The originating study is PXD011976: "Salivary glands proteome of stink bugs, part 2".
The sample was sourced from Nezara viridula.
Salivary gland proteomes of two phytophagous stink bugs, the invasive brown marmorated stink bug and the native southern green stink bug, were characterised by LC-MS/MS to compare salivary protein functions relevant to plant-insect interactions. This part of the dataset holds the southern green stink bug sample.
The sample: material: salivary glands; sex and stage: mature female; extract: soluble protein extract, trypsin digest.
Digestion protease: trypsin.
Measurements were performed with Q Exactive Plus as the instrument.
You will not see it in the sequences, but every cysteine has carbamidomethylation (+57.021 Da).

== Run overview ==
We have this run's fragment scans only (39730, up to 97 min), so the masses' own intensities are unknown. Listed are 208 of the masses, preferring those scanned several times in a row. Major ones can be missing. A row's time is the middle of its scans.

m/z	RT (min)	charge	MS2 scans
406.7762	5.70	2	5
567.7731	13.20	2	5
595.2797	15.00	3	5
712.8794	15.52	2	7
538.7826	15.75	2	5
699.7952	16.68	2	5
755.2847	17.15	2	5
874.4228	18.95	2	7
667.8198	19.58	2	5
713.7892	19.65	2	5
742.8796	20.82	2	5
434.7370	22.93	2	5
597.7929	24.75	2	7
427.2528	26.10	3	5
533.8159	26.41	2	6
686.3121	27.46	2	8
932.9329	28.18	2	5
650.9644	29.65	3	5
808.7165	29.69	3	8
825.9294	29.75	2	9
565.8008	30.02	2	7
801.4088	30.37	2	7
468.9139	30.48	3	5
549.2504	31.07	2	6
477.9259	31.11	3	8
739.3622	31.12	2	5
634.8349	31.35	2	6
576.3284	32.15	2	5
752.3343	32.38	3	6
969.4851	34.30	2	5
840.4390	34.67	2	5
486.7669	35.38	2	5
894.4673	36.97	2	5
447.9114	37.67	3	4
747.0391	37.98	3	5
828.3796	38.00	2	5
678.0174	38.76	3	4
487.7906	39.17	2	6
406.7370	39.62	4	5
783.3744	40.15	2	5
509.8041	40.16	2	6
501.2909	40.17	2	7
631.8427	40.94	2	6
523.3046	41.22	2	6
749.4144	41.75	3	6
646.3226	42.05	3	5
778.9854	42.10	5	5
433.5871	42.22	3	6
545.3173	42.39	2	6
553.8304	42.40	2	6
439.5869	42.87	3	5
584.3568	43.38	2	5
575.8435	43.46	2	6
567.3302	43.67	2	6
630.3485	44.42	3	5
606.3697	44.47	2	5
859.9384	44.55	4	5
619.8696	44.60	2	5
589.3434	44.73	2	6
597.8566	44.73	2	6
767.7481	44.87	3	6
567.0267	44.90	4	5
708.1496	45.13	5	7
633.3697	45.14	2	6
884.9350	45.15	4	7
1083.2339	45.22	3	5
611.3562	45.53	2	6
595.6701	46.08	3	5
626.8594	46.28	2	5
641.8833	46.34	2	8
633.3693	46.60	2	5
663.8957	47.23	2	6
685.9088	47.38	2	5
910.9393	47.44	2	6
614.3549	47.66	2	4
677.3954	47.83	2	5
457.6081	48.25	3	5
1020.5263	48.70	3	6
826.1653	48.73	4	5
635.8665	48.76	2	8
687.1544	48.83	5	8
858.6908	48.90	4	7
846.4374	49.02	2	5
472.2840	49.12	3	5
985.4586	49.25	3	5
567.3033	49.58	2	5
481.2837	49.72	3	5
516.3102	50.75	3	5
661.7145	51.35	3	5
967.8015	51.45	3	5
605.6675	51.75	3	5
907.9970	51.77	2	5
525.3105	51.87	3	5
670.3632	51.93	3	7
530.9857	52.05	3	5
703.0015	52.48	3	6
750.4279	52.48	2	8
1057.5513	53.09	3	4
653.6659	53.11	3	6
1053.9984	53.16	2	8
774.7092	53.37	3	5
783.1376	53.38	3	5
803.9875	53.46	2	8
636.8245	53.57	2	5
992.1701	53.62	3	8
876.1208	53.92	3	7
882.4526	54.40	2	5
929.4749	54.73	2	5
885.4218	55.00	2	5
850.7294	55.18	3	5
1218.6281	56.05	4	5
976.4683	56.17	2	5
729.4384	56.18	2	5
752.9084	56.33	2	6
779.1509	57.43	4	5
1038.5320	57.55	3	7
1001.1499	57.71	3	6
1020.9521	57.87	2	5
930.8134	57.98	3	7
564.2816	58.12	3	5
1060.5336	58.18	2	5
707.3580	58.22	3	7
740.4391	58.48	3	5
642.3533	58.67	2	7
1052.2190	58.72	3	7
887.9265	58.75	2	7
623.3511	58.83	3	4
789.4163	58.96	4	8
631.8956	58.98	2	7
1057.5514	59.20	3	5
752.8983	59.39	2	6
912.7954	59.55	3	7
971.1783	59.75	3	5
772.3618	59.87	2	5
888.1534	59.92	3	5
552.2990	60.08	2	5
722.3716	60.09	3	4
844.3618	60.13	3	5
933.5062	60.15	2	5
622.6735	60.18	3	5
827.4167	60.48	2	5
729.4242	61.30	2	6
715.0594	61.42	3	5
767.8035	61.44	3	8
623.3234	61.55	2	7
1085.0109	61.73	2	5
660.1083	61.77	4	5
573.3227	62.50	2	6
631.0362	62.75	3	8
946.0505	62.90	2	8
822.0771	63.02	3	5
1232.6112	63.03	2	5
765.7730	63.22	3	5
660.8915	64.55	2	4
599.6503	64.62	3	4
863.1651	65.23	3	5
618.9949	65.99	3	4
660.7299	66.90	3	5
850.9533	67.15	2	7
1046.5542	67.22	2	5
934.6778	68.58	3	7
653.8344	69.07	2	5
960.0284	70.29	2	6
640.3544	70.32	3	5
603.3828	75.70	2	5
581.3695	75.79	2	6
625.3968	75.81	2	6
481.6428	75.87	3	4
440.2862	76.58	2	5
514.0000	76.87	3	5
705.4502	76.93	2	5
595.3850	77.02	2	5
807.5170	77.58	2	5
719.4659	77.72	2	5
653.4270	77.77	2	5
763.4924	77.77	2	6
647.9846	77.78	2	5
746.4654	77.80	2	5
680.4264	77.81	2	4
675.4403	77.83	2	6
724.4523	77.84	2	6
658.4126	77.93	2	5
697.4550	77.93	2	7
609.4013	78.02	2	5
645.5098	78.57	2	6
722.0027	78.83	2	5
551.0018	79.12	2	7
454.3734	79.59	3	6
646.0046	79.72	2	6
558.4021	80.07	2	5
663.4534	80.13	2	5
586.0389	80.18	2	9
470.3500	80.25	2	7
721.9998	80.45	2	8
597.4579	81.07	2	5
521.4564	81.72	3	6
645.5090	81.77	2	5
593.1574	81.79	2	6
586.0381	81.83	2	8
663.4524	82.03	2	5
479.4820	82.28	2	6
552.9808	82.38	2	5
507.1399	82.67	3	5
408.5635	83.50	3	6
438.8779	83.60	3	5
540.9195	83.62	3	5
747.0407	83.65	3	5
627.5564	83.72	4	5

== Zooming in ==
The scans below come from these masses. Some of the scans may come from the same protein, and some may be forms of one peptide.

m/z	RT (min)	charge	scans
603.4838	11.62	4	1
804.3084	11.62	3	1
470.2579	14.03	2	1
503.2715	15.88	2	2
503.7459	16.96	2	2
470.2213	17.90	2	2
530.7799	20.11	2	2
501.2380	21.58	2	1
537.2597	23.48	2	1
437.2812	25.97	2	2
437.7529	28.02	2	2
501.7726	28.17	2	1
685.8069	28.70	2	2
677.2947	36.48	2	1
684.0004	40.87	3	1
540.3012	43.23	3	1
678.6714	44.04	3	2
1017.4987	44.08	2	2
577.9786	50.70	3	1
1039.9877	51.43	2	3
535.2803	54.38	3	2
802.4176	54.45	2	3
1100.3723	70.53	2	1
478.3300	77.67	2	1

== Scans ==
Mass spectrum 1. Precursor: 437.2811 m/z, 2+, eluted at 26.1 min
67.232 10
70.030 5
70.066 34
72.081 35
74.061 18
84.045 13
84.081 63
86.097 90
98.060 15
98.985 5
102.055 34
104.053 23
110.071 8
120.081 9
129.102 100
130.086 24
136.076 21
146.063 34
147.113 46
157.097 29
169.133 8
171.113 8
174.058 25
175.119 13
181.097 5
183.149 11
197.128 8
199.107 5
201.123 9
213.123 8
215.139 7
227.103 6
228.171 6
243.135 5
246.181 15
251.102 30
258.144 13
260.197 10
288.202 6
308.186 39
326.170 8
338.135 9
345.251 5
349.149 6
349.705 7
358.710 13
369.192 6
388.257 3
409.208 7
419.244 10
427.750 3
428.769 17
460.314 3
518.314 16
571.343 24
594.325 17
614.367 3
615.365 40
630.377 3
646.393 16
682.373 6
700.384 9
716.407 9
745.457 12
Likeliest peptide: KVWSIIK
Match confidence: 0.98
Source protein: Upstream activation factor subunit spp27 (NEZAVI_LOCUS12681, A0A9P0HLK7)
Annotated peaks:
| m/z | ion |
|---|---|
| 72.081 | V immonium |
| 84.081 | K-NH3 immonium |
| 86.097 | L/I immonium |
| 129.102 | y1-H2O+ |
| 130.086 | y1-NH3+ |
| 147.113 | y1+ |
| 228.171 | b2+ |
| 260.197 | y2+ |
| 428.769 | parent-NH3++ |
| 460.314 | y4+ |
| 614.367 | b5+ |
| 646.393 | y5+ |
| 745.457 | y6+ |

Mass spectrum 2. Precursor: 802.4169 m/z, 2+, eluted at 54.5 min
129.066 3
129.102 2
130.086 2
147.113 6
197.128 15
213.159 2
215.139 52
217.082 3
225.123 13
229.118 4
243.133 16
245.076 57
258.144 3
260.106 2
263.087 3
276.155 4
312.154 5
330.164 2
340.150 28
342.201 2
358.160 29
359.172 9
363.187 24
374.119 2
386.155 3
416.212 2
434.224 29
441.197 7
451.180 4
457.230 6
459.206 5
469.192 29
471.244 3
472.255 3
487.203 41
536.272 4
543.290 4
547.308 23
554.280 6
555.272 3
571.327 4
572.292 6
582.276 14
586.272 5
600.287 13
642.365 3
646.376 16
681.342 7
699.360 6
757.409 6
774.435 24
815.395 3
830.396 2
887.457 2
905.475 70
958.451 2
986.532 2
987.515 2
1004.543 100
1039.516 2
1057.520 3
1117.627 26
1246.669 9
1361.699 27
Likeliest peptide: EIDEIVMQVLASEK
Match confidence: 0.99
Source protein: Upstream activation factor subunit spp27 (NEZAVI_LOCUS12681, A0A9P0HLK7)
Annotated peaks:
| m/z | ion |
|---|---|
| 129.102 | y1-H2O+ |
| 130.086 | y1-NH3+ |
| 147.113 | y1+ |
| 213.159 | int(IV) |
| 215.139 | a2+ |
| 217.082 | int(SE) |
| 225.123 | b2-H2O+ |
| 229.118 | int(ID) |
| 243.133 | b2+ |
| 245.076 | int(DE) |
| 258.144 | y2-H2O+ |
| 260.106 | int(MQ) |
| 276.155 | y2+ |
| 330.164 | a3+ |
| 340.150 | b3-H2O+ |
| 342.201 | int(EIV) |
| 358.160 | b3+ |
| 359.172 | int(VMQ) |
| 363.187 | y3+ |
| 416.212 | y4-H2O+ |
| 434.224 | y4+ |
| 457.230 | int(DEIV) |
| 459.206 | a4+ |
| 469.192 | b4-H2O+ |
| 471.244 | int(IDEI) |
| 472.255 | int(IVMQ) |
| 487.203 | b4+ |
| 547.308 | y5+ |
| 572.292 | a5+ |
| 582.276 | b5-H2O+ |
| 600.287 | b5+ |
| 646.376 | y6+ |
| 699.360 | b6+ |
| 757.409 | y7-NH3+ |
| 774.435 | y7+ |
| 830.396 | b7+ |
| 887.457 | y8-H2O+ |
| 905.475 | y8+ |
| 958.451 | b8+ |
| 986.532 | y9-H2O+ |
| 987.515 | y9-NH3+ |
| 1004.543 | y9+ |
| 1039.516 | b9-H2O+ |
| 1057.520 | b9+ |
| 1117.627 | y10+ |
| 1246.669 | y11+ |
| 1361.699 | y12+ |

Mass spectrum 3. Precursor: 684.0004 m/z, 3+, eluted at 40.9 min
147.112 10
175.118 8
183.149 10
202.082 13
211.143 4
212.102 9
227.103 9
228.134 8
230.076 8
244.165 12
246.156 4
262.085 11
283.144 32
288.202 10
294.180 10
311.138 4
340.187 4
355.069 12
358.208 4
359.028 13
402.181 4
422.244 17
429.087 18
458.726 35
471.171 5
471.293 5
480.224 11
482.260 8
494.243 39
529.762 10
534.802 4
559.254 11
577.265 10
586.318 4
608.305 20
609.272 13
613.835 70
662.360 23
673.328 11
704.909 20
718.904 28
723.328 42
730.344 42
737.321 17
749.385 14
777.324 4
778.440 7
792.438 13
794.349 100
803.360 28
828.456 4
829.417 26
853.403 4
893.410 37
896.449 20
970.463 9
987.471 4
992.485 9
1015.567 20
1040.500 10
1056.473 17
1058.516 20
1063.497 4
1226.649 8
Likeliest peptide: TCTLTPELAAVVGQESM[Oxidation]AR
Match confidence: 0.99
Source protein: Upstream activation factor subunit spp27 (NEZAVI_LOCUS12681, A0A9P0HLK7)
Annotated peaks:
| m/z | ion |
|---|---|
| 175.118 | y1+ |
| 246.156 | y2+ |
| 262.085 | b2+ |
| 340.187 | int(PEL) |
| 480.224 | y4+ |
| 482.260 | int(PELAA) |
| 559.254 | b5-H2O+ |
| 577.265 | b5+ |
| 609.272 | y5+ |
| 673.328 | y6-CH4SO+ |
| 730.344 | y7-CH4SO+ |
| 737.321 | y6+ |
| 777.324 | y7-NH3+ |
| 794.349 | y7+ |
| 803.360 | b7+ |
| 829.417 | y8-CH4SO+ |
| 893.410 | y8+ |
| 987.471 | b9+ |
| 992.485 | y9+ |
| 1040.500 | b10-H2O+ |
| 1058.516 | b10+ |

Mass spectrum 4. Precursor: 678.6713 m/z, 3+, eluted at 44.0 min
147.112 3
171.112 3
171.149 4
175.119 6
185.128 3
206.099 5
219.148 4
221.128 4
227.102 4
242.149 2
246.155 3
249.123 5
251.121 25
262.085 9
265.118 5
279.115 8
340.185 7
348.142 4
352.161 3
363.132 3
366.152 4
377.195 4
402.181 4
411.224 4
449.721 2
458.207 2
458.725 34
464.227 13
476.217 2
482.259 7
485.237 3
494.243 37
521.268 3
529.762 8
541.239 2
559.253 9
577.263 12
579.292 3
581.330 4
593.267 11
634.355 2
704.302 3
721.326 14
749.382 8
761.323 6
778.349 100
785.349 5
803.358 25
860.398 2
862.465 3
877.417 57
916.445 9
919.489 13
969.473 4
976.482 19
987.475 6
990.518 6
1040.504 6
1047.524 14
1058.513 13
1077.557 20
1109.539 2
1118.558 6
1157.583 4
Relative to scan 3, the neutral mass is about 15.99 Da lighter. Recurring here: scan 3's b2+, b5+, b7+, b9+, b10+, y1+ and y2+. Moved by the same mass: scan 3's y4+ to 464.227, y6+ to 721.326, y7+ to 778.349, y8+ to 877.417, y9+ to 976.482.
Likeliest peptide: TCTLTPELAAVVGQESMAR
Match confidence: 0.99
Source protein: Upstream activation factor subunit spp27 (NEZAVI_LOCUS12681, A0A9P0HLK7)
Annotated peaks:
| m/z | ion |
|---|---|
| 171.112 | int(AV) |
| 175.119 | y1+ |
| 185.128 | int(LA) |
| 227.102 | int(PE) |
| 242.149 | int(AAV) |
| 246.155 | y2+ |
| 262.085 | b2+ |
| 340.185 | int(PEL) |
| 352.161 | y6-H2O++ |
| 363.132 | b3+ |
| 377.195 | y3+ |
| 411.224 | int(PELA) |
| 458.207 | b4-H2O+ |
| 464.227 | y4+ |
| 476.217 | b4+ |
| 482.259 | int(PELAA) |
| 559.253 | b5-H2O+ |
| 577.263 | b5+ |
| 581.330 | int(PELAAV) |
| 593.267 | y5+ |
| 704.302 | y6-NH3+ |
| 721.326 | y6+ |
| 761.323 | y7-NH3+ |
| 778.349 | y7+ |
| 785.349 | b7-H2O+ |
| 803.358 | b7+ |
| 860.398 | y8-NH3+ |
| 877.417 | y8+ |
| 916.445 | b8+ |
| 969.473 | b9-H2O+ |
| 976.482 | y9+ |
| 987.475 | b9+ |
| 1040.504 | b10-H2O+ |
| 1047.524 | y10+ |
| 1058.513 | b10+ |
| 1118.558 | y11+ |
| 1157.583 | b11+ |

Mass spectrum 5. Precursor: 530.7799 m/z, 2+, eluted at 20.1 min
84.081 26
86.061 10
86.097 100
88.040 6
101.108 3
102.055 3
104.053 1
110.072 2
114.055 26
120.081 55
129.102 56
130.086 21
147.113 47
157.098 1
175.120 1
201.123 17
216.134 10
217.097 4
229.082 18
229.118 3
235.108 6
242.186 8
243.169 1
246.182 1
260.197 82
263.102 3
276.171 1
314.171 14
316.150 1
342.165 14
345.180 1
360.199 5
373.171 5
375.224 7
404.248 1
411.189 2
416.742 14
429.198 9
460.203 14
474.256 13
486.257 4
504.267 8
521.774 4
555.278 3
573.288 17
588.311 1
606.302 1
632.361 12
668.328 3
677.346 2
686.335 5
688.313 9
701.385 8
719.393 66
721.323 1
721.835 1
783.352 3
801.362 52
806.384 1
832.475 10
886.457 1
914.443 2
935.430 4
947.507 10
Likeliest peptide: [Acetyl]-ADISKEDLK
Match confidence: 0.99
Source protein: Upstream activation factor subunit spp27 (NEZAVI_LOCUS12681, A0A9P0HLK7)
Annotated peaks:
| m/z | ion |
|---|---|
| 84.081 | K-NH3 immonium |
| 86.061 | a1+ |
| 86.097 | L/I immonium |
| 88.040 | D immonium |
| 101.108 | K immonium |
| 102.055 | E immonium |
| 114.055 | b1+ |
| 129.102 | y1-H2O+ |
| 130.086 | y1-NH3+ |
| 147.113 | y1+ |
| 201.123 | int(IS) |
| 216.134 | int(SK) |
| 229.082 | b2+ |
| 229.118 | int(DI) |
| 242.186 | y2-H2O+ |
| 243.169 | y2-NH3+ |
| 260.197 | y2+ |
| 314.171 | a3+ |
| 316.150 | int(DIS) |
| 342.165 | b3+ |
| 345.180 | int(SKE) |
| 360.199 | y6++ |
| 373.171 | int(KED) |
| 375.224 | y3+ |
| 411.189 | b4-H2O+ |
| 416.742 | y7++ |
| 429.198 | b4+ |
| 460.203 | int(SKED) |
| 474.256 | y8++ |
| 486.257 | y4-H2O+ |
| 504.267 | y4+ |
| 521.774 | parent-H2O++ |
| 632.361 | y5+ |
| 668.328 | b6-H2O+ |
| 686.335 | b6+ |
| 701.385 | y6-H2O+ |
| 719.393 | y6+ |
| 783.352 | b7-H2O+ |
| 801.362 | b7+ |
| 832.475 | y7+ |
| 886.457 | a8+ |
| 914.443 | b8+ |
| 947.507 | y8+ |

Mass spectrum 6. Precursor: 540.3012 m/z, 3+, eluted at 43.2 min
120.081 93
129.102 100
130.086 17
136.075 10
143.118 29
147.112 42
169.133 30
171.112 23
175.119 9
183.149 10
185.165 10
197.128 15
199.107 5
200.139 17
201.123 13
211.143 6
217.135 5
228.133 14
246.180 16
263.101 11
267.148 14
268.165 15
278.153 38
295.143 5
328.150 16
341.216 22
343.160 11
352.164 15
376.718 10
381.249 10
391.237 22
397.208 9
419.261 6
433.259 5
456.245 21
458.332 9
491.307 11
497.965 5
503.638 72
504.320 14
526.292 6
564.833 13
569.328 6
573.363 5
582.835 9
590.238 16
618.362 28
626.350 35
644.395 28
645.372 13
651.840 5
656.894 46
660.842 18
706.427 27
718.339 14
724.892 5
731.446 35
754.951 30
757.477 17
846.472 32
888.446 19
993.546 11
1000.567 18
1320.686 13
Likeliest peptide: VAKPTEFDLNLIMK
Match confidence: 0.99
Source protein: Uncharacterized protein (NEZAVI_LOCUS5394, A0A9P0H2I1)
Annotated peaks:
| m/z | ion |
|---|---|
| 120.081 | F immonium |
| 129.102 | y1-H2O+ |
| 130.086 | y1-NH3+ |
| 143.118 | a2+ |
| 147.112 | y1+ |
| 171.112 | b2+ |
| 278.153 | y2+ |
| 328.150 | int(PTE) |
| 341.216 | int(LNL) |
| 343.160 | int(DLN) |
| 391.237 | y3+ |
| 456.245 | int(KPTE) |
| 504.320 | y4+ |
| 618.362 | y5+ |
| 626.350 | b6+ |
| 651.840 | y11-H2O++ |
| 660.842 | y11++ |
| 724.892 | y12++ |
| 731.446 | y6+ |
| 846.472 | y7+ |
| 888.446 | b8+ |
| 993.546 | y8+ |
| 1320.686 | y11+ |

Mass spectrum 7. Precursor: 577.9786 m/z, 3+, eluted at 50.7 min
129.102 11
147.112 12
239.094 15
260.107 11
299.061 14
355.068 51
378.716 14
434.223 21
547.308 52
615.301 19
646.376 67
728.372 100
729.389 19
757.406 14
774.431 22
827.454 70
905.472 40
Compared with scan 2, this peptide measures about 128.09 Da heavier. Recurring here: that scan's y1+, y4+, y5+, y6+, y7+ and y8+. Shifted by that mass: that scan's b4+ to 615.301 (b5+ here), b5+ to 728.372 (b6+ here), b6+ to 827.454 (b7+ here).
Likeliest peptide: KEIDEIVMQVLASEK
Match confidence: 0.99
Source protein: Upstream activation factor subunit spp27 (NEZAVI_LOCUS12681, A0A9P0HLK7)
Annotated peaks:
| m/z | ion |
|---|---|
| 129.102 | y1-H2O+ |
| 147.112 | y1+ |
| 260.107 | int(MQ) |
| 378.716 | y7-H2O++ |
| 434.223 | y4+ |
| 547.308 | y5+ |
| 615.301 | b5+ |
| 646.376 | y6+ |
| 728.372 | b6+ |
| 757.406 | y7-NH3+ |
| 774.431 | y7+ |
| 827.454 | b7+ |
| 905.472 | y8+ |

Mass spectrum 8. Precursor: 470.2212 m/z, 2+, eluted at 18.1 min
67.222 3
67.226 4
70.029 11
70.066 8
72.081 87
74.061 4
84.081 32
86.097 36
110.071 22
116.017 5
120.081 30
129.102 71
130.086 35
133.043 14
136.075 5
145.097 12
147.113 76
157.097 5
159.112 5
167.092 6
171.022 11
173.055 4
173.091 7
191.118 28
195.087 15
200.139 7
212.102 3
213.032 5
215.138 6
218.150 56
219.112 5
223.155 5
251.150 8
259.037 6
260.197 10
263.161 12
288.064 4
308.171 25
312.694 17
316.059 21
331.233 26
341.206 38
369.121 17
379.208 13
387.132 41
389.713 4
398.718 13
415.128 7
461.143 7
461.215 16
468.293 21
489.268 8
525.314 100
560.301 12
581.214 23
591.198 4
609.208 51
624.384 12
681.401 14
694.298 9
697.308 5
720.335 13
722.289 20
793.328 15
Likeliest peptide: no confident match

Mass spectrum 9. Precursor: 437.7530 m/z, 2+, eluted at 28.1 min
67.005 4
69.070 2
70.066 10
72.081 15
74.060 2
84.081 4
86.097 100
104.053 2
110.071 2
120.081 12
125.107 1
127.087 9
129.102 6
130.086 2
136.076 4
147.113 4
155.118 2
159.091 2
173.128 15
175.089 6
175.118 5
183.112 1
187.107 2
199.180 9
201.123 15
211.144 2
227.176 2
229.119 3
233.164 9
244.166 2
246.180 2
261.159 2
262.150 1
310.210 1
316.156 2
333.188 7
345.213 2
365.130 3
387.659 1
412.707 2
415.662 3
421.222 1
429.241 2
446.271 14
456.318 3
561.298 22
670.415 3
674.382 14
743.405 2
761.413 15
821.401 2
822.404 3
Likeliest peptide: LSIDLASR
Match confidence: 0.99
Source protein: Upstream activation factor subunit spp27 (NEZAVI_LOCUS12681, A0A9P0HLK7)
Annotated peaks:
| m/z | ion |
|---|---|
| 86.097 | L/I immonium |
| 173.128 | a2+ |
| 175.118 | y1+ |
| 183.112 | b2-H2O+ |
| 201.123 | b2+ |
| 229.119 | int(ID) |
| 262.150 | y2+ |
| 333.188 | y3+ |
| 446.271 | y4+ |
| 561.298 | y5+ |
| 674.382 | y6+ |
| 743.405 | y7-H2O+ |
| 761.413 | y7+ |

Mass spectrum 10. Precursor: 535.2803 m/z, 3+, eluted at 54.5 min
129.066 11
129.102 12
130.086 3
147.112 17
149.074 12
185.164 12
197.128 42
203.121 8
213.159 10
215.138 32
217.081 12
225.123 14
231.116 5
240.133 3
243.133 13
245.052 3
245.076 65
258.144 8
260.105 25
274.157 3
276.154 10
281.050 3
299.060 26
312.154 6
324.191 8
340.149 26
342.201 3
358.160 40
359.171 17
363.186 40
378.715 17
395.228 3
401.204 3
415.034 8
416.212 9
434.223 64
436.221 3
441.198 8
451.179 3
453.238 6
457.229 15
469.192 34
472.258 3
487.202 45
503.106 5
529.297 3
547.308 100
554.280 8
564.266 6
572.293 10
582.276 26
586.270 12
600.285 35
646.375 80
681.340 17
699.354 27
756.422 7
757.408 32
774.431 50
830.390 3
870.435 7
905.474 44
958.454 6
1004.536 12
The same neutral mass as scan 2, in a different charge state and at about the same time. The peaks in common include that scan's y2+, y3+, y4+, y5+, y6+, y7+, y8+ and y9+.
Likeliest peptide: EIDEIVMQVLASEK
Match confidence: 0.99
Source protein: Upstream activation factor subunit spp27 (NEZAVI_LOCUS12681, A0A9P0HLK7)
Annotated peaks:
| m/z | ion |
|---|---|
| 129.102 | y1-H2O+ |
| 130.086 | y1-NH3+ |
| 147.112 | y1+ |
| 185.164 | int(IV-CO) |
| 203.121 | int(VM-CO) |
| 213.159 | int(IV) |
| 215.138 | a2+ |
| 217.081 | int(SE) |
| 225.123 | b2-H2O+ |
| 231.116 | int(VM) |
| 243.133 | b2+ |
| 245.076 | int(DE) |
| 258.144 | y2-H2O+ |
| 260.105 | int(MQ) |
| 274.157 | y5++ |
| 276.154 | y2+ |
| 324.191 | int(EIV-H2O) |
| 340.149 | b3-H2O+ |
| 342.201 | int(EIV) |
| 358.160 | b3+ |
| 359.171 | int(VMQ) |
| 363.186 | y3+ |
| 378.715 | y7-H2O++ |
| 401.204 | int(LASE) |
| 416.212 | y4-H2O+ |
| 434.223 | y4+ |
| 453.238 | y8++ |
| 457.229 | int(DEIV) |
| 469.192 | b4-H2O+ |
| 472.258 | int(IVMQ) |
| 487.202 | b4+ |
| 529.297 | y5-H2O+ |
| 547.308 | y5+ |
| 572.293 | a5+ |
| 582.276 | b5-H2O+ |
| 600.285 | b5+ |
| 646.375 | y6+ |
| 699.354 | b6+ |
| 756.422 | y7-H2O+ |
| 757.408 | y7-NH3+ |
| 774.431 | y7+ |
| 830.390 | b7+ |
| 905.474 | y8+ |
| 958.454 | b8+ |
| 1004.536 | y9+ |

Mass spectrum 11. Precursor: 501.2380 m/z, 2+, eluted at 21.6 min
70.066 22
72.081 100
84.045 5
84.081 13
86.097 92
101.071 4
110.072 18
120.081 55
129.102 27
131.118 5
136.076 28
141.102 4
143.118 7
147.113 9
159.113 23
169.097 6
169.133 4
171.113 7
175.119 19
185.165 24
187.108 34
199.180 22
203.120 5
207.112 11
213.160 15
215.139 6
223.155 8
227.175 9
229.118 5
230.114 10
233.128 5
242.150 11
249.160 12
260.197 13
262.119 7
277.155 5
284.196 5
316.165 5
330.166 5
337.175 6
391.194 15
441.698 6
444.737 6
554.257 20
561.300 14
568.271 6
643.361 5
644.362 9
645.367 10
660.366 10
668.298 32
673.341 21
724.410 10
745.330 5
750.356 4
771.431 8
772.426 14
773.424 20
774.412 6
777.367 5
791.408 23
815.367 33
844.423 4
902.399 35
Likeliest peptide: VSFNYSER
Match confidence: 0.99
Source protein: Uncharacterized protein (NEZAVI_LOCUS5394, A0A9P0H2I1)
Annotated peaks:
| m/z | ion |
|---|---|
| 72.081 | V immonium |
| 84.045 | E-H2O immonium |
| 120.081 | F immonium |
| 136.076 | Y immonium |
| 159.113 | a2+ |
| 169.097 | b2-H2O+ |
| 175.119 | y1+ |
| 187.108 | b2+ |
| 262.119 | int(FN) |
| 316.165 | b3-H2O+ |
| 391.194 | y3+ |
| 554.257 | y4+ |
| 668.298 | y5+ |
| 815.367 | y6+ |
| 902.399 | y7+ |

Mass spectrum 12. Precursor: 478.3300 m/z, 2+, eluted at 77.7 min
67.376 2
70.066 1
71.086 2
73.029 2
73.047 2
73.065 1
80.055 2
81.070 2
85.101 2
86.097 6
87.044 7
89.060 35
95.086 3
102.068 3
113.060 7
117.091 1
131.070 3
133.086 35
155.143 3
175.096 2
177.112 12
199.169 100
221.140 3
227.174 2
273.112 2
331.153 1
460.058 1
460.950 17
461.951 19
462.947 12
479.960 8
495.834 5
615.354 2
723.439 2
Likeliest peptide: none found

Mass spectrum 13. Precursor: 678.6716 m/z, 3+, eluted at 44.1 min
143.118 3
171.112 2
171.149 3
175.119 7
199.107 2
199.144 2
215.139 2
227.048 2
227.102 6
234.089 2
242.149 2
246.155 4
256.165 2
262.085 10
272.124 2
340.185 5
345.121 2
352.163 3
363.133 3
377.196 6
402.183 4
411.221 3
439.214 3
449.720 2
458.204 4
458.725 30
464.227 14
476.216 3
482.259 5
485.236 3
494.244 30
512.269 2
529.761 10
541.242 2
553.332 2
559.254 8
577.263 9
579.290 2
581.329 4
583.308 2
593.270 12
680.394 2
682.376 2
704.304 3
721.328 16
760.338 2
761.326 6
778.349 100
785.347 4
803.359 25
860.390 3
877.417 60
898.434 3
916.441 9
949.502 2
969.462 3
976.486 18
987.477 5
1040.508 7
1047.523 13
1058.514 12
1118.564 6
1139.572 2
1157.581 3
The same precursor as scan 4 and at about the same time. Shared peaks include scan 4's y4+, y5+, y6+, y7+, y8+, y9+, y10+ and y11+.
Likeliest peptide: TCTLTPELAAVVGQESMAR
Match confidence: 0.99
Source protein: Upstream activation factor subunit spp27 (NEZAVI_LOCUS12681, A0A9P0HLK7)
Annotated peaks:
| m/z | ion |
|---|---|
| 143.118 | int(AV-CO) |
| 171.112 | int(AV) |
| 171.149 | int(VV-CO) |
| 175.119 | y1+ |
| 199.107 | int(TP) |
| 199.144 | int(VV) |
| 215.139 | int(TL) |
| 227.102 | int(PE) |
| 234.089 | a2+ |
| 242.149 | int(AAV) |
| 246.155 | y2+ |
| 256.165 | int(LAA) |
| 262.085 | b2+ |
| 340.185 | int(PEL) |
| 345.121 | b3-H2O+ |
| 352.163 | y6-H2O++ |
| 363.133 | b3+ |
| 377.196 | y3+ |
| 411.221 | int(PELA) |
| 439.214 | y8++ |
| 458.204 | b4-H2O+ |
| 464.227 | y4+ |
| 476.216 | b4+ |
| 482.259 | int(PELAA) |
| 559.254 | b5-H2O+ |
| 577.263 | b5+ |
| 581.329 | int(PELAAV) |
| 593.270 | y5+ |
| 704.304 | y6-NH3+ |
| 721.328 | y6+ |
| 760.338 | y7-H2O+ |
| 761.326 | y7-NH3+ |
| 778.349 | y7+ |
| 785.347 | b7-H2O+ |
| 803.359 | b7+ |
| 860.390 | y8-NH3+ |
| 877.417 | y8+ |
| 898.434 | b8-H2O+ |
| 916.441 | b8+ |
| 969.462 | b9-H2O+ |
| 976.486 | y9+ |
| 987.477 | b9+ |
| 1040.508 | b10-H2O+ |
| 1047.523 | y10+ |
| 1058.514 | b10+ |
| 1118.564 | y11+ |
| 1139.572 | b11-H2O+ |
| 1157.581 | b11+ |

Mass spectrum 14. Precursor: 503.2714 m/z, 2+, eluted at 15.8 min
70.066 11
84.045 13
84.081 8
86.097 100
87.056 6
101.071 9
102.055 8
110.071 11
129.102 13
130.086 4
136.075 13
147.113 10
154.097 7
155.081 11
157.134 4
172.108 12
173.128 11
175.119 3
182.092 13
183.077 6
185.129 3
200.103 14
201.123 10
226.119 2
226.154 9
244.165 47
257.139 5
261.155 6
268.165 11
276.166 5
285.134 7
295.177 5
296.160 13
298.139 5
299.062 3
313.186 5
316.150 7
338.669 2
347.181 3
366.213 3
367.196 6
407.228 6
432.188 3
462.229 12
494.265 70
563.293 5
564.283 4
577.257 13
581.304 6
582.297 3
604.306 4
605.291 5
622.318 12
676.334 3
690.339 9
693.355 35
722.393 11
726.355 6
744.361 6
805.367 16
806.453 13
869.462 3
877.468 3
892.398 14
Likeliest peptide: unknown

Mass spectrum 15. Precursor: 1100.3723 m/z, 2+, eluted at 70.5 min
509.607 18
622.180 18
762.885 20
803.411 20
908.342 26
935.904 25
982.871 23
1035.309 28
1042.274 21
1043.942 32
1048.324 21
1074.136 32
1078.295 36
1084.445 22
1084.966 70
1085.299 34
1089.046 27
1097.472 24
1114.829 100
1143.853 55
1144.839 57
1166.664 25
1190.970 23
Likeliest peptide: no confident match

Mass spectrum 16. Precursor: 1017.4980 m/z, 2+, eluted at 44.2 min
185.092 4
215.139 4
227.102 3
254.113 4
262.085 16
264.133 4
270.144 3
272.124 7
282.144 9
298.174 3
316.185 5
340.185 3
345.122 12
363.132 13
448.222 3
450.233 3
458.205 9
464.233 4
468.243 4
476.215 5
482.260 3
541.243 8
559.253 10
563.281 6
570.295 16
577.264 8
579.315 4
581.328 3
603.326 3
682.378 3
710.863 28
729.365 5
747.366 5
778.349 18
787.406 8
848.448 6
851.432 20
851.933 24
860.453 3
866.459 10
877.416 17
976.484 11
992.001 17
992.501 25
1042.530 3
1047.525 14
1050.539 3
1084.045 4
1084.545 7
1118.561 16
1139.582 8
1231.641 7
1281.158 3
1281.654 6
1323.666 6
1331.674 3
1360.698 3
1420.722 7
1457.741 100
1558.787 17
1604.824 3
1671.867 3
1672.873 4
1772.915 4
The same neutral mass as scan 4, at another charge and at about the same time. Shared peaks include that scan's b4+, b5+, y4+, y7+, y8+, y9+, y10+ and y11+.
Likeliest peptide: TCTLTPELAAVVGQESMAR
Match confidence: 0.90
Source protein: Upstream activation factor subunit spp27 (NEZAVI_LOCUS12681, A0A9P0HLK7)
Annotated peaks:
| m/z | ion |
|---|---|
| 215.139 | int(TL) |
| 227.102 | int(PE) |
| 262.085 | b2+ |
| 298.174 | int(TLT-H2O) |
| 316.185 | int(TLT) |
| 340.185 | int(PEL) |
| 345.122 | b3-H2O+ |
| 363.132 | b3+ |
| 448.222 | a4+ |
| 458.205 | b4-H2O+ |
| 464.233 | y4+ |
| 476.215 | b4+ |
| 482.260 | int(PELAA) |
| 559.253 | b5-H2O+ |
| 577.264 | b5+ |
| 581.328 | int(PELAAV) |
| 729.365 | y14++ |
| 778.349 | y7+ |
| 877.416 | y8+ |
| 976.484 | y9+ |
| 1047.525 | y10+ |
| 1118.561 | y11+ |
| 1139.582 | b11-H2O+ |
| 1231.641 | y12+ |
| 1360.698 | y13+ |
| 1457.741 | y14+ |
| 1558.787 | y15+ |
| 1671.867 | y16+ |
| 1672.873 | y16+ isotope |
| 1772.915 | y17+ |

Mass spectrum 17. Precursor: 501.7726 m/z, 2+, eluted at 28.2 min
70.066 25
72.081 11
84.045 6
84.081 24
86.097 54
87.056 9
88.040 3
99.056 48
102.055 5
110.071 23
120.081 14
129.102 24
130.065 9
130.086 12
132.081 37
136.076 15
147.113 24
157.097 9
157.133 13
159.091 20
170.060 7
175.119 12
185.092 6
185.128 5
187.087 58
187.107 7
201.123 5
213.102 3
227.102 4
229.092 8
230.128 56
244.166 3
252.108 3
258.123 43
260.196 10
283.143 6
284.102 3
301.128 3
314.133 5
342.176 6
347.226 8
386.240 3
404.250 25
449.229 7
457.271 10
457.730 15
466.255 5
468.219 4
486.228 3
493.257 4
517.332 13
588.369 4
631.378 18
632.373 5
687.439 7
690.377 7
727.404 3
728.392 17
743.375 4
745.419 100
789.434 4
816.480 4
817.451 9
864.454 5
Likeliest peptide: AWNNLGSIK
Match confidence: 0.99
Source protein: Uncharacterized protein (NEZAVI_LOCUS12385, A0A9P0HLD6)
Annotated peaks:
| m/z | ion |
|---|---|
| 84.081 | K-NH3 immonium |
| 86.097 | L/I immonium |
| 87.056 | N immonium |
| 129.102 | y1-H2O+ |
| 130.086 | y1-NH3+ |
| 147.113 | y1+ |
| 159.091 | W immonium |
| 201.123 | int(SI) |
| 229.092 | int(NN) |
| 230.128 | a2+ |
| 258.123 | b2+ |
| 260.196 | y2+ |
| 301.128 | int(WN) |
| 342.176 | int(NNL) |
| 347.226 | y3+ |
| 386.240 | y4-H2O+ |
| 404.250 | y4+ |
| 466.255 | y8++ |
| 493.257 | parent-NH3++ |
| 517.332 | y5+ |
| 631.378 | y6+ |
| 727.404 | y7-H2O+ |
| 728.392 | y7-NH3+ |
| 745.419 | y7+ |

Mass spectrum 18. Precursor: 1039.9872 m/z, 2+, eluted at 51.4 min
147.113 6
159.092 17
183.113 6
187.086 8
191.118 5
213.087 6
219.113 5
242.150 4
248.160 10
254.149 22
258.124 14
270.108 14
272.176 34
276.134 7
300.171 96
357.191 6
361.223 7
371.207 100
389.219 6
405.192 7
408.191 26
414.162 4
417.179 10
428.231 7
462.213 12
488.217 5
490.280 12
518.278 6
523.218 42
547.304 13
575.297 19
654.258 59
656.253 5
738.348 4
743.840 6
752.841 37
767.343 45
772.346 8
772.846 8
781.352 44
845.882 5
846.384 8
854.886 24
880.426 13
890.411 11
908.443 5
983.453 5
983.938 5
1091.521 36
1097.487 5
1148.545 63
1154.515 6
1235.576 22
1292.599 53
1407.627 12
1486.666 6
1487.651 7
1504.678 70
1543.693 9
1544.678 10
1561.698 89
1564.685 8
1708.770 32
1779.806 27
Likeliest peptide: no reliable match

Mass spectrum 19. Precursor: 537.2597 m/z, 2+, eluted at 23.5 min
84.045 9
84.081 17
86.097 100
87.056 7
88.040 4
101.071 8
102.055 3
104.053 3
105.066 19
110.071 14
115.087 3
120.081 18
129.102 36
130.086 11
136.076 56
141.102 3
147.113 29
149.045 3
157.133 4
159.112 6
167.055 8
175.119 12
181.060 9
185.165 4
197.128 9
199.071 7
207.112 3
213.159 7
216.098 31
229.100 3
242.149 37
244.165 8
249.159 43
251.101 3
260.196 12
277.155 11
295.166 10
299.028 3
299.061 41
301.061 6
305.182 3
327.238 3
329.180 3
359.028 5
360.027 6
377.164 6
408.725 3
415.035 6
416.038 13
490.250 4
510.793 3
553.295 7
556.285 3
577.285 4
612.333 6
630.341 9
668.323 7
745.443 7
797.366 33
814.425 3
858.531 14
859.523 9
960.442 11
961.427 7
Likeliest peptide: LYEDFTASK
Match confidence: 0.99
Source protein: Uncharacterized protein (NEZAVI_LOCUS11063, A0A9P0MSZ7)
Annotated peaks:
| m/z | ion |
|---|---|
| 84.045 | E-H2O immonium |
| 84.081 | K-NH3 immonium |
| 86.097 | L/I immonium |
| 88.040 | D immonium |
| 102.055 | E immonium |
| 120.081 | F immonium |
| 129.102 | y1-H2O+ |
| 130.086 | y1-NH3+ |
| 136.076 | Y immonium |
| 147.113 | y1+ |
| 249.159 | a2+ |
| 277.155 | b2+ |
| 305.182 | y3+ |
| 553.295 | y5+ |
| 668.323 | y6+ |
| 797.366 | y7+ |

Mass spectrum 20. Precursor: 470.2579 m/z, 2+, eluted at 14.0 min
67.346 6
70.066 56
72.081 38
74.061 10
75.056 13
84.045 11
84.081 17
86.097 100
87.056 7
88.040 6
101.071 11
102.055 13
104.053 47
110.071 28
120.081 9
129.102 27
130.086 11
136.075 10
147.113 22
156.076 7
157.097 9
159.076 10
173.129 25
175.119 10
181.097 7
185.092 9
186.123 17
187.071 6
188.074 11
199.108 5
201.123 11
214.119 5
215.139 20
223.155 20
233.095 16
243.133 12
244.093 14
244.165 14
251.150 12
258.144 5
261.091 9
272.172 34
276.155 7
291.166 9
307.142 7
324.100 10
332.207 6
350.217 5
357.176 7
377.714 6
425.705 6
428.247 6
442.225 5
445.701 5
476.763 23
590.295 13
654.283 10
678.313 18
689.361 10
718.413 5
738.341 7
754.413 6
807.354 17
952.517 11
Likeliest peptide: HIVPMNTK
Match confidence: 0.85
Source protein: Insulin receptor substrate 1 (NEZAVI_LOCUS14369, A0A9P0HQJ7)
Annotated peaks:
| m/z | ion |
|---|---|
| 70.066 | P immonium |
| 72.081 | V immonium |
| 74.061 | T immonium |
| 84.081 | K-NH3 immonium |
| 86.097 | L/I immonium |
| 87.056 | N immonium |
| 104.053 | M immonium |
| 110.071 | H immonium |
| 129.102 | y1-H2O+ |
| 130.086 | y1-NH3+ |
| 147.113 | y1+ |
| 223.155 | a2+ |
| 251.150 | b2+ |
| 332.207 | b3-H2O+ |
| 350.217 | b3+ |
| 590.295 | y5+ |
| 689.361 | y6+ |

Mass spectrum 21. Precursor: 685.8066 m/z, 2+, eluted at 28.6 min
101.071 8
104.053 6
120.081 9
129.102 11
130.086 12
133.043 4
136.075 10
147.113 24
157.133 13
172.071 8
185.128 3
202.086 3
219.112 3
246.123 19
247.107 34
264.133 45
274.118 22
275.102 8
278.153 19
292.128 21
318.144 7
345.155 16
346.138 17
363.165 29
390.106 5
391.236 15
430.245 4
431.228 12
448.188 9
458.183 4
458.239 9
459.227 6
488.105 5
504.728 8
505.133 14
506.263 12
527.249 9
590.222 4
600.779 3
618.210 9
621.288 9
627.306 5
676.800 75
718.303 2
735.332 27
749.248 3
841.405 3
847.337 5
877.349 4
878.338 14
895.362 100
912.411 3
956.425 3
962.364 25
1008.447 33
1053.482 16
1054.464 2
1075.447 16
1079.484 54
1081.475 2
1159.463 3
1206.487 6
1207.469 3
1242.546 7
Likeliest peptide: QYAICNDDLMK
Match confidence: 0.99
Source protein: Upstream activation factor subunit spp27 (NEZAVI_LOCUS12681, A0A9P0HLK7)
Annotated peaks:
| m/z | ion |
|---|---|
| 101.071 | a1+ |
| 104.053 | M immonium |
| 129.102 | y1-H2O+ |
| 130.086 | y1-NH3+ |
| 133.043 | C(cam) immonium |
| 136.075 | Y immonium |
| 147.113 | y1+ |
| 157.133 | int(AI-CO) |
| 185.128 | int(AI) |
| 264.133 | a2+ |
| 274.118 | b2-H2O+ |
| 275.102 | b2-NH3+ |
| 278.153 | y2+ |
| 292.128 | b2+ |
| 345.155 | b3-H2O+ |
| 346.138 | b3-NH3+ |
| 363.165 | b3+ |
| 390.106 | int(CND) |
| 391.236 | y3+ |
| 448.188 | y7++ |
| 458.239 | b4-H2O+ |
| 459.227 | b4-NH3+ |
| 504.728 | y8++ |
| 505.133 | int(CNDD) |
| 506.263 | y4+ |
| 621.288 | y5+ |
| 676.800 | parent-H2O++ |
| 718.303 | y6-NH3+ |
| 735.332 | y6+ |
| 847.337 | b7-H2O+ |
| 877.349 | y7-H2O+ |
| 878.338 | y7-NH3+ |
| 895.362 | y7+ |
| 962.364 | b8-H2O+ |
| 1008.447 | y8+ |
| 1075.447 | b9-H2O+ |
| 1079.484 | y9+ |
| 1206.487 | b10-H2O+ |
| 1207.469 | b10-NH3+ |
| 1242.546 | y10+ |
Probable second peptide in the scan: GNFPDDVTSTYR/2 at m/z 686.31, with b2+ 172.071, y5+ 627.306, y7+ 841.405, y8+ 956.425, y9+ 1053.482

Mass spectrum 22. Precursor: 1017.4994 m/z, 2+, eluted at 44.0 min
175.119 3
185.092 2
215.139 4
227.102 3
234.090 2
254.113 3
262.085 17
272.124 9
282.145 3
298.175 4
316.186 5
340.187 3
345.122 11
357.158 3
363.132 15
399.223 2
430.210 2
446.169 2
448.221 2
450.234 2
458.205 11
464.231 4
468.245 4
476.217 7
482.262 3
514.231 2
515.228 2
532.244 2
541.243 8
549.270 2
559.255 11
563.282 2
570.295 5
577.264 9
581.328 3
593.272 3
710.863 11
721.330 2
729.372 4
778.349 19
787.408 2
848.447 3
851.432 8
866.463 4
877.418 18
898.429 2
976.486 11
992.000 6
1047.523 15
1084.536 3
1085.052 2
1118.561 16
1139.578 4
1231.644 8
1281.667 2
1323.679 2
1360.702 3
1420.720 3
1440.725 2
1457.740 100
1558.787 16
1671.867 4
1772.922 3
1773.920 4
Same precursor as scan 16 and at about the same time. Recurring here: scan 16's y10+, y11+, y12+, y14+, y14++, y15+, y16+ and y17+.
Likeliest peptide: TCTLTPELAAVVGQESMAR
Match confidence: 0.99
Source protein: Upstream activation factor subunit spp27 (NEZAVI_LOCUS12681, A0A9P0HLK7)
Annotated peaks:
| m/z | ion |
|---|---|
| 175.119 | y1+ |
| 215.139 | int(TL) |
| 227.102 | int(PE) |
| 234.090 | a2+ |
| 262.085 | b2+ |
| 298.175 | int(TLT-H2O) |
| 316.186 | int(TLT) |
| 340.187 | int(PEL) |
| 345.122 | b3-H2O+ |
| 363.132 | b3+ |
| 448.221 | a4+ |
| 458.205 | b4-H2O+ |
| 464.231 | y4+ |
| 476.217 | b4+ |
| 482.262 | int(PELAA) |
| 549.270 | a5+ |
| 559.255 | b5-H2O+ |
| 577.264 | b5+ |
| 581.328 | int(PELAAV) |
| 593.272 | y5+ |
| 721.330 | y6+ |
| 729.372 | y14++ |
| 778.349 | y7+ |
| 877.418 | y8+ |
| 898.429 | b8-H2O+ |
| 976.486 | y9+ |
| 1047.523 | y10+ |
| 1118.561 | y11+ |
| 1139.578 | b11-H2O+ |
| 1231.644 | y12+ |
| 1440.725 | y14-NH3+ |
| 1457.740 | y14+ |
| 1558.787 | y15+ |
| 1671.867 | y16+ |
| 1772.922 | y17+ |
| 1773.920 | y17+ isotope |

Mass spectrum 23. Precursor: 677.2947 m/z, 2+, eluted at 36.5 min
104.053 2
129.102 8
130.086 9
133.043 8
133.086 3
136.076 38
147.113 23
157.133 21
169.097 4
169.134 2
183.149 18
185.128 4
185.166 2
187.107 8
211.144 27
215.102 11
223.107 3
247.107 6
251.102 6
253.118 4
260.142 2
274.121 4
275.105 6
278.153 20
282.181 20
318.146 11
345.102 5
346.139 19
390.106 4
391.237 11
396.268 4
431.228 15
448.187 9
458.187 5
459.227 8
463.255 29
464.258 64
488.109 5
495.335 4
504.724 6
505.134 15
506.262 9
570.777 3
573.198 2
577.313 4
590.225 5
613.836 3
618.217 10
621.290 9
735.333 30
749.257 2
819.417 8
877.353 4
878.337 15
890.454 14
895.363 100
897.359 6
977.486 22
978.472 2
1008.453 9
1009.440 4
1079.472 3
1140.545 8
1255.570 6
Against scan 21, the neutral mass is about 17.02 Da lighter. Shared peaks include that scan's y4+, y5+, y6+, y7+, y7++, y8+, y8++ and y9+. Moved by the same mass: that scan's b2+ to 275.105, b3+ to 346.139.
Likeliest peptide: [Gln->pyro-Glu]-QYAICNDDLMK
Match confidence: 0.99
Source protein: Upstream activation factor subunit spp27 (NEZAVI_LOCUS12681, A0A9P0HLK7)
Annotated peaks:
| m/z | ion |
|---|---|
| 104.053 | M immonium |
| 129.102 | y1-H2O+ |
| 130.086 | y1-NH3+ |
| 133.043 | C(cam) immonium |
| 136.076 | Y immonium |
| 147.113 | y1+ |
| 157.133 | int(AI-CO) |
| 185.128 | int(AI) |
| 247.107 | a2+ |
| 260.142 | y2-H2O+ |
| 274.121 | int(IC) |
| 275.105 | b2+ |
| 278.153 | y2+ |
| 318.146 | a3+ |
| 345.102 | int(NDD) |
| 346.139 | b3+ |
| 390.106 | int(CND) |
| 391.237 | y3+ |
| 431.228 | a4+ |
| 448.187 | y7++ |
| 458.187 | int(NDDL) |
| 459.227 | b4+ |
| 504.724 | y8++ |
| 505.134 | int(CNDD) |
| 506.262 | y4+ |
| 621.290 | y5+ |
| 735.333 | y6+ |
| 877.353 | y7-H2O+ |
| 878.337 | y7-NH3+ |
| 895.363 | y7+ |
| 1008.453 | y8+ |
| 1079.472 | y9+ |
Probable second peptide in the scan: VDYSANQWLMK/2 at m/z 677.83, with b2+ 215.102, y4+ 577.313, y6+ 819.417, y7+ 890.454, y8+ 977.486, y9+ 1140.545, y10+ 1255.570

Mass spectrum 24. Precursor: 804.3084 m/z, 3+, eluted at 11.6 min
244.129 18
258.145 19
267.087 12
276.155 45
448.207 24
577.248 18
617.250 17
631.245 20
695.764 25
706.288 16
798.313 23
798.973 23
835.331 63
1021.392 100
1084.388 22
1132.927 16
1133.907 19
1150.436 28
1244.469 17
Likeliest peptide: KN[Deamidated]GNKDDDDEEEGEEEEGDEK
Match confidence: 0.80
Source protein: Upstream activation factor subunit spp27 (NEZAVI_LOCUS12681, A0A9P0HLK7), if the peptide is right
Annotated peaks:
| m/z | ion |
|---|---|
| 244.129 | b2+ |
| 258.145 | y2-H2O+ |
| 276.155 | y2+ |
| 448.207 | y4+ |
| 577.248 | y5+ |
| 631.245 | b11++ |
| 695.764 | b12++ |
| 706.288 | y6+ |
| 798.313 | parent-H2O+++ |
| 835.331 | y7+ |
| 1021.392 | y9+ |
| 1084.388 | y19++ |
| 1150.436 | y10+ |
| 1244.469 | b11-NH3+ |

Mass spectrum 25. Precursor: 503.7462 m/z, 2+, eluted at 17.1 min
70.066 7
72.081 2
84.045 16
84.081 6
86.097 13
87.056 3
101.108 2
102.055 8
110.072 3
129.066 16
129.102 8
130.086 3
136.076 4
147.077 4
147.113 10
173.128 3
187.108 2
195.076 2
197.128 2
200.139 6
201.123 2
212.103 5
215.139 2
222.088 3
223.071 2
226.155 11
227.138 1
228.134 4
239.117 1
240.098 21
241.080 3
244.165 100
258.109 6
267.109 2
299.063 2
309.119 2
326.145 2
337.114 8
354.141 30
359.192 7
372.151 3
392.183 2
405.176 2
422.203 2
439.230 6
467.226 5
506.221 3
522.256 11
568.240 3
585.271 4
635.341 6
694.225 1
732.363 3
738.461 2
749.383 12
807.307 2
Likeliest peptide: EQNLYDPK
Match confidence: 0.99
Source protein: Upstream activation factor subunit spp27 (NEZAVI_LOCUS12681, A0A9P0HLK7)
Annotated peaks:
| m/z | ion |
|---|---|
| 70.066 | P immonium |
| 84.045 | E-H2O immonium |
| 84.081 | K-NH3 immonium |
| 86.097 | L/I immonium |
| 87.056 | N immonium |
| 101.108 | K immonium |
| 102.055 | a1+ |
| 129.102 | y1-H2O+ |
| 130.086 | y1-NH3+ |
| 136.076 | Y immonium |
| 147.113 | y1+ |
| 200.139 | int(NL-CO) |
| 226.155 | y2-H2O+ |
| 227.138 | y2-NH3+ |
| 228.134 | int(NL) |
| 240.098 | b2-H2O+ |
| 241.080 | b2-NH3+ |
| 244.165 | y2+ |
| 258.109 | b2+ |
| 354.141 | b3-H2O+ |
| 359.192 | y3+ |
| 372.151 | b3+ |
| 392.183 | int(LYD) |
| 467.226 | b4-H2O+ |
| 506.221 | int(NLYD) |
| 522.256 | y4+ |
| 635.341 | y5+ |
| 732.363 | y6-NH3+ |
| 749.383 | y6+ |

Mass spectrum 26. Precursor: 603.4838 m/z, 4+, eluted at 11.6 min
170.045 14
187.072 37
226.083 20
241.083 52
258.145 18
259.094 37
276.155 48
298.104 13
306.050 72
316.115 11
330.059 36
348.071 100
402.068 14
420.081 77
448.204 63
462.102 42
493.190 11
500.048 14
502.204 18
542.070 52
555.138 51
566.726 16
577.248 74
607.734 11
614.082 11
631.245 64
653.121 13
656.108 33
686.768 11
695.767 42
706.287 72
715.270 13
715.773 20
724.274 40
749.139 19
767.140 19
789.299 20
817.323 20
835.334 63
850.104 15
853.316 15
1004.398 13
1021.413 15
Likeliest peptide: KN[Deamidated]GNKDDDDEEEGEEEEGDEK
Match confidence: 0.80
Lower-ranked matches: KNGN[Deamidated]KDDDDEEEGEEEEGDEK [0.15]
The peaks do not settle the modification site.
Source protein: Upstream activation factor subunit spp27 (NEZAVI_LOCUS12681, A0A9P0HLK7)
Annotated peaks under the best match:
| m/z | ion |
|---|---|
| 187.072 | int(EG) |
| 241.083 | int(EE-H2O) |
| 258.145 | y2-H2O+ |
| 259.094 | int(EE) |
| 276.155 | y2+ |
| 298.104 | int(EEG-H2O) |
| 316.115 | int(EEG) |
| 448.204 | y4+ |
| 493.190 | b9-H2O++ |
| 502.204 | b9++ |
| 566.726 | b10++ |
| 577.248 | y5+ |
| 631.245 | b11++ |
| 686.768 | b12-H2O++ |
| 695.767 | b12++ |
| 706.287 | y6+ |
| 715.270 | b13-H2O++ |
| 715.773 | b13-NH3++ |
| 724.274 | b13++ |
| 817.323 | y7-H2O+ |
| 835.334 | y7+ |
| 853.316 | b15++ |
| 1021.413 | y9+ |

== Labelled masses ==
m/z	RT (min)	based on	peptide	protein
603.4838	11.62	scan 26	KN[Deamidated]GNKDDDDEEEGEEEEGDEK (site uncertain)	Upstream activation factor subunit spp27 (A0A9P0HLK7)
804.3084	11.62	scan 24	KN[Deamidated]GNKDDDDEEEGEEEEGDEK (uncertain)	Upstream activation factor subunit spp27 (A0A9P0HLK7), if the peptide is right
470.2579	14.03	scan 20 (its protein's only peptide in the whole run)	HIVPMNTK	Insulin receptor substrate 1 (A0A9P0HQJ7) (rests on one peptide)
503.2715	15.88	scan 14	unlabelled	-
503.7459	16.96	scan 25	EQNLYDPK	Upstream activation factor subunit spp27 (A0A9P0HLK7)
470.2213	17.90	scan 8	unlabelled	-
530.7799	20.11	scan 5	[Acetyl]-ADISKEDLK	Upstream activation factor subunit spp27 (A0A9P0HLK7)
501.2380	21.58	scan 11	VSFNYSER	Uncharacterized protein (A0A9P0H2I1)
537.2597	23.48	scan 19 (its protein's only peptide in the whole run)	LYEDFTASK	Uncharacterized protein (A0A9P0MSZ7) (rests on one peptide)
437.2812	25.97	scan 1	KVWSIIK	Upstream activation factor subunit spp27 (A0A9P0HLK7)
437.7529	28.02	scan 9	LSIDLASR	Upstream activation factor subunit spp27 (A0A9P0HLK7)
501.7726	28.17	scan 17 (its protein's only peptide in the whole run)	AWNNLGSIK	Uncharacterized protein (A0A9P0HLD6) (rests on one peptide)
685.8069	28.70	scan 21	QYAICNDDLMK	Upstream activation factor subunit spp27 (A0A9P0HLK7)
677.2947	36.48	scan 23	[Gln->pyro-Glu]-QYAICNDDLMK	Upstream activation factor subunit spp27 (A0A9P0HLK7)
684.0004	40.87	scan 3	TCTLTPELAAVVGQESM[Oxidation]AR	Upstream activation factor subunit spp27 (A0A9P0HLK7)
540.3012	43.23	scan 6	VAKPTEFDLNLIMK	Uncharacterized protein (A0A9P0H2I1)
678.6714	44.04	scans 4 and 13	TCTLTPELAAVVGQESMAR	Upstream activation factor subunit spp27 (A0A9P0HLK7)
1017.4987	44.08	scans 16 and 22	TCTLTPELAAVVGQESMAR	Upstream activation factor subunit spp27 (A0A9P0HLK7)
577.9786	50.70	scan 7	KEIDEIVMQVLASEK	Upstream activation factor subunit spp27 (A0A9P0HLK7)
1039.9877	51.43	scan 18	unlabelled	-
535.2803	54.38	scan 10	EIDEIVMQVLASEK	Upstream activation factor subunit spp27 (A0A9P0HLK7)
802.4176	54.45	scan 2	EIDEIVMQVLASEK	Upstream activation factor subunit spp27 (A0A9P0HLK7)
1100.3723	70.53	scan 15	unlabelled	-
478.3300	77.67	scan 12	unlabelled	-

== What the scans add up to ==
- Scans 1, 2, 3, 4, 5, 7, 9, 10, 13, 16, 21, 22, 23, 25 and 26: 9 peptides of Upstream activation factor subunit spp27 (NEZAVI_LOCUS12681, A0A9P0HLK7). These scans cover residues 2-10, 38-45, 47-61, 68-88, 194-212, 218-232 and 235-245 of its 267 residues. Scan 24 may belong here too.
- Scans 6 and 11: 2 peptides of Uncharacterized protein (NEZAVI_LOCUS5394, A0A9P0H2I1). These scans cover residues 86-99 and 249-256 of its 416 residues.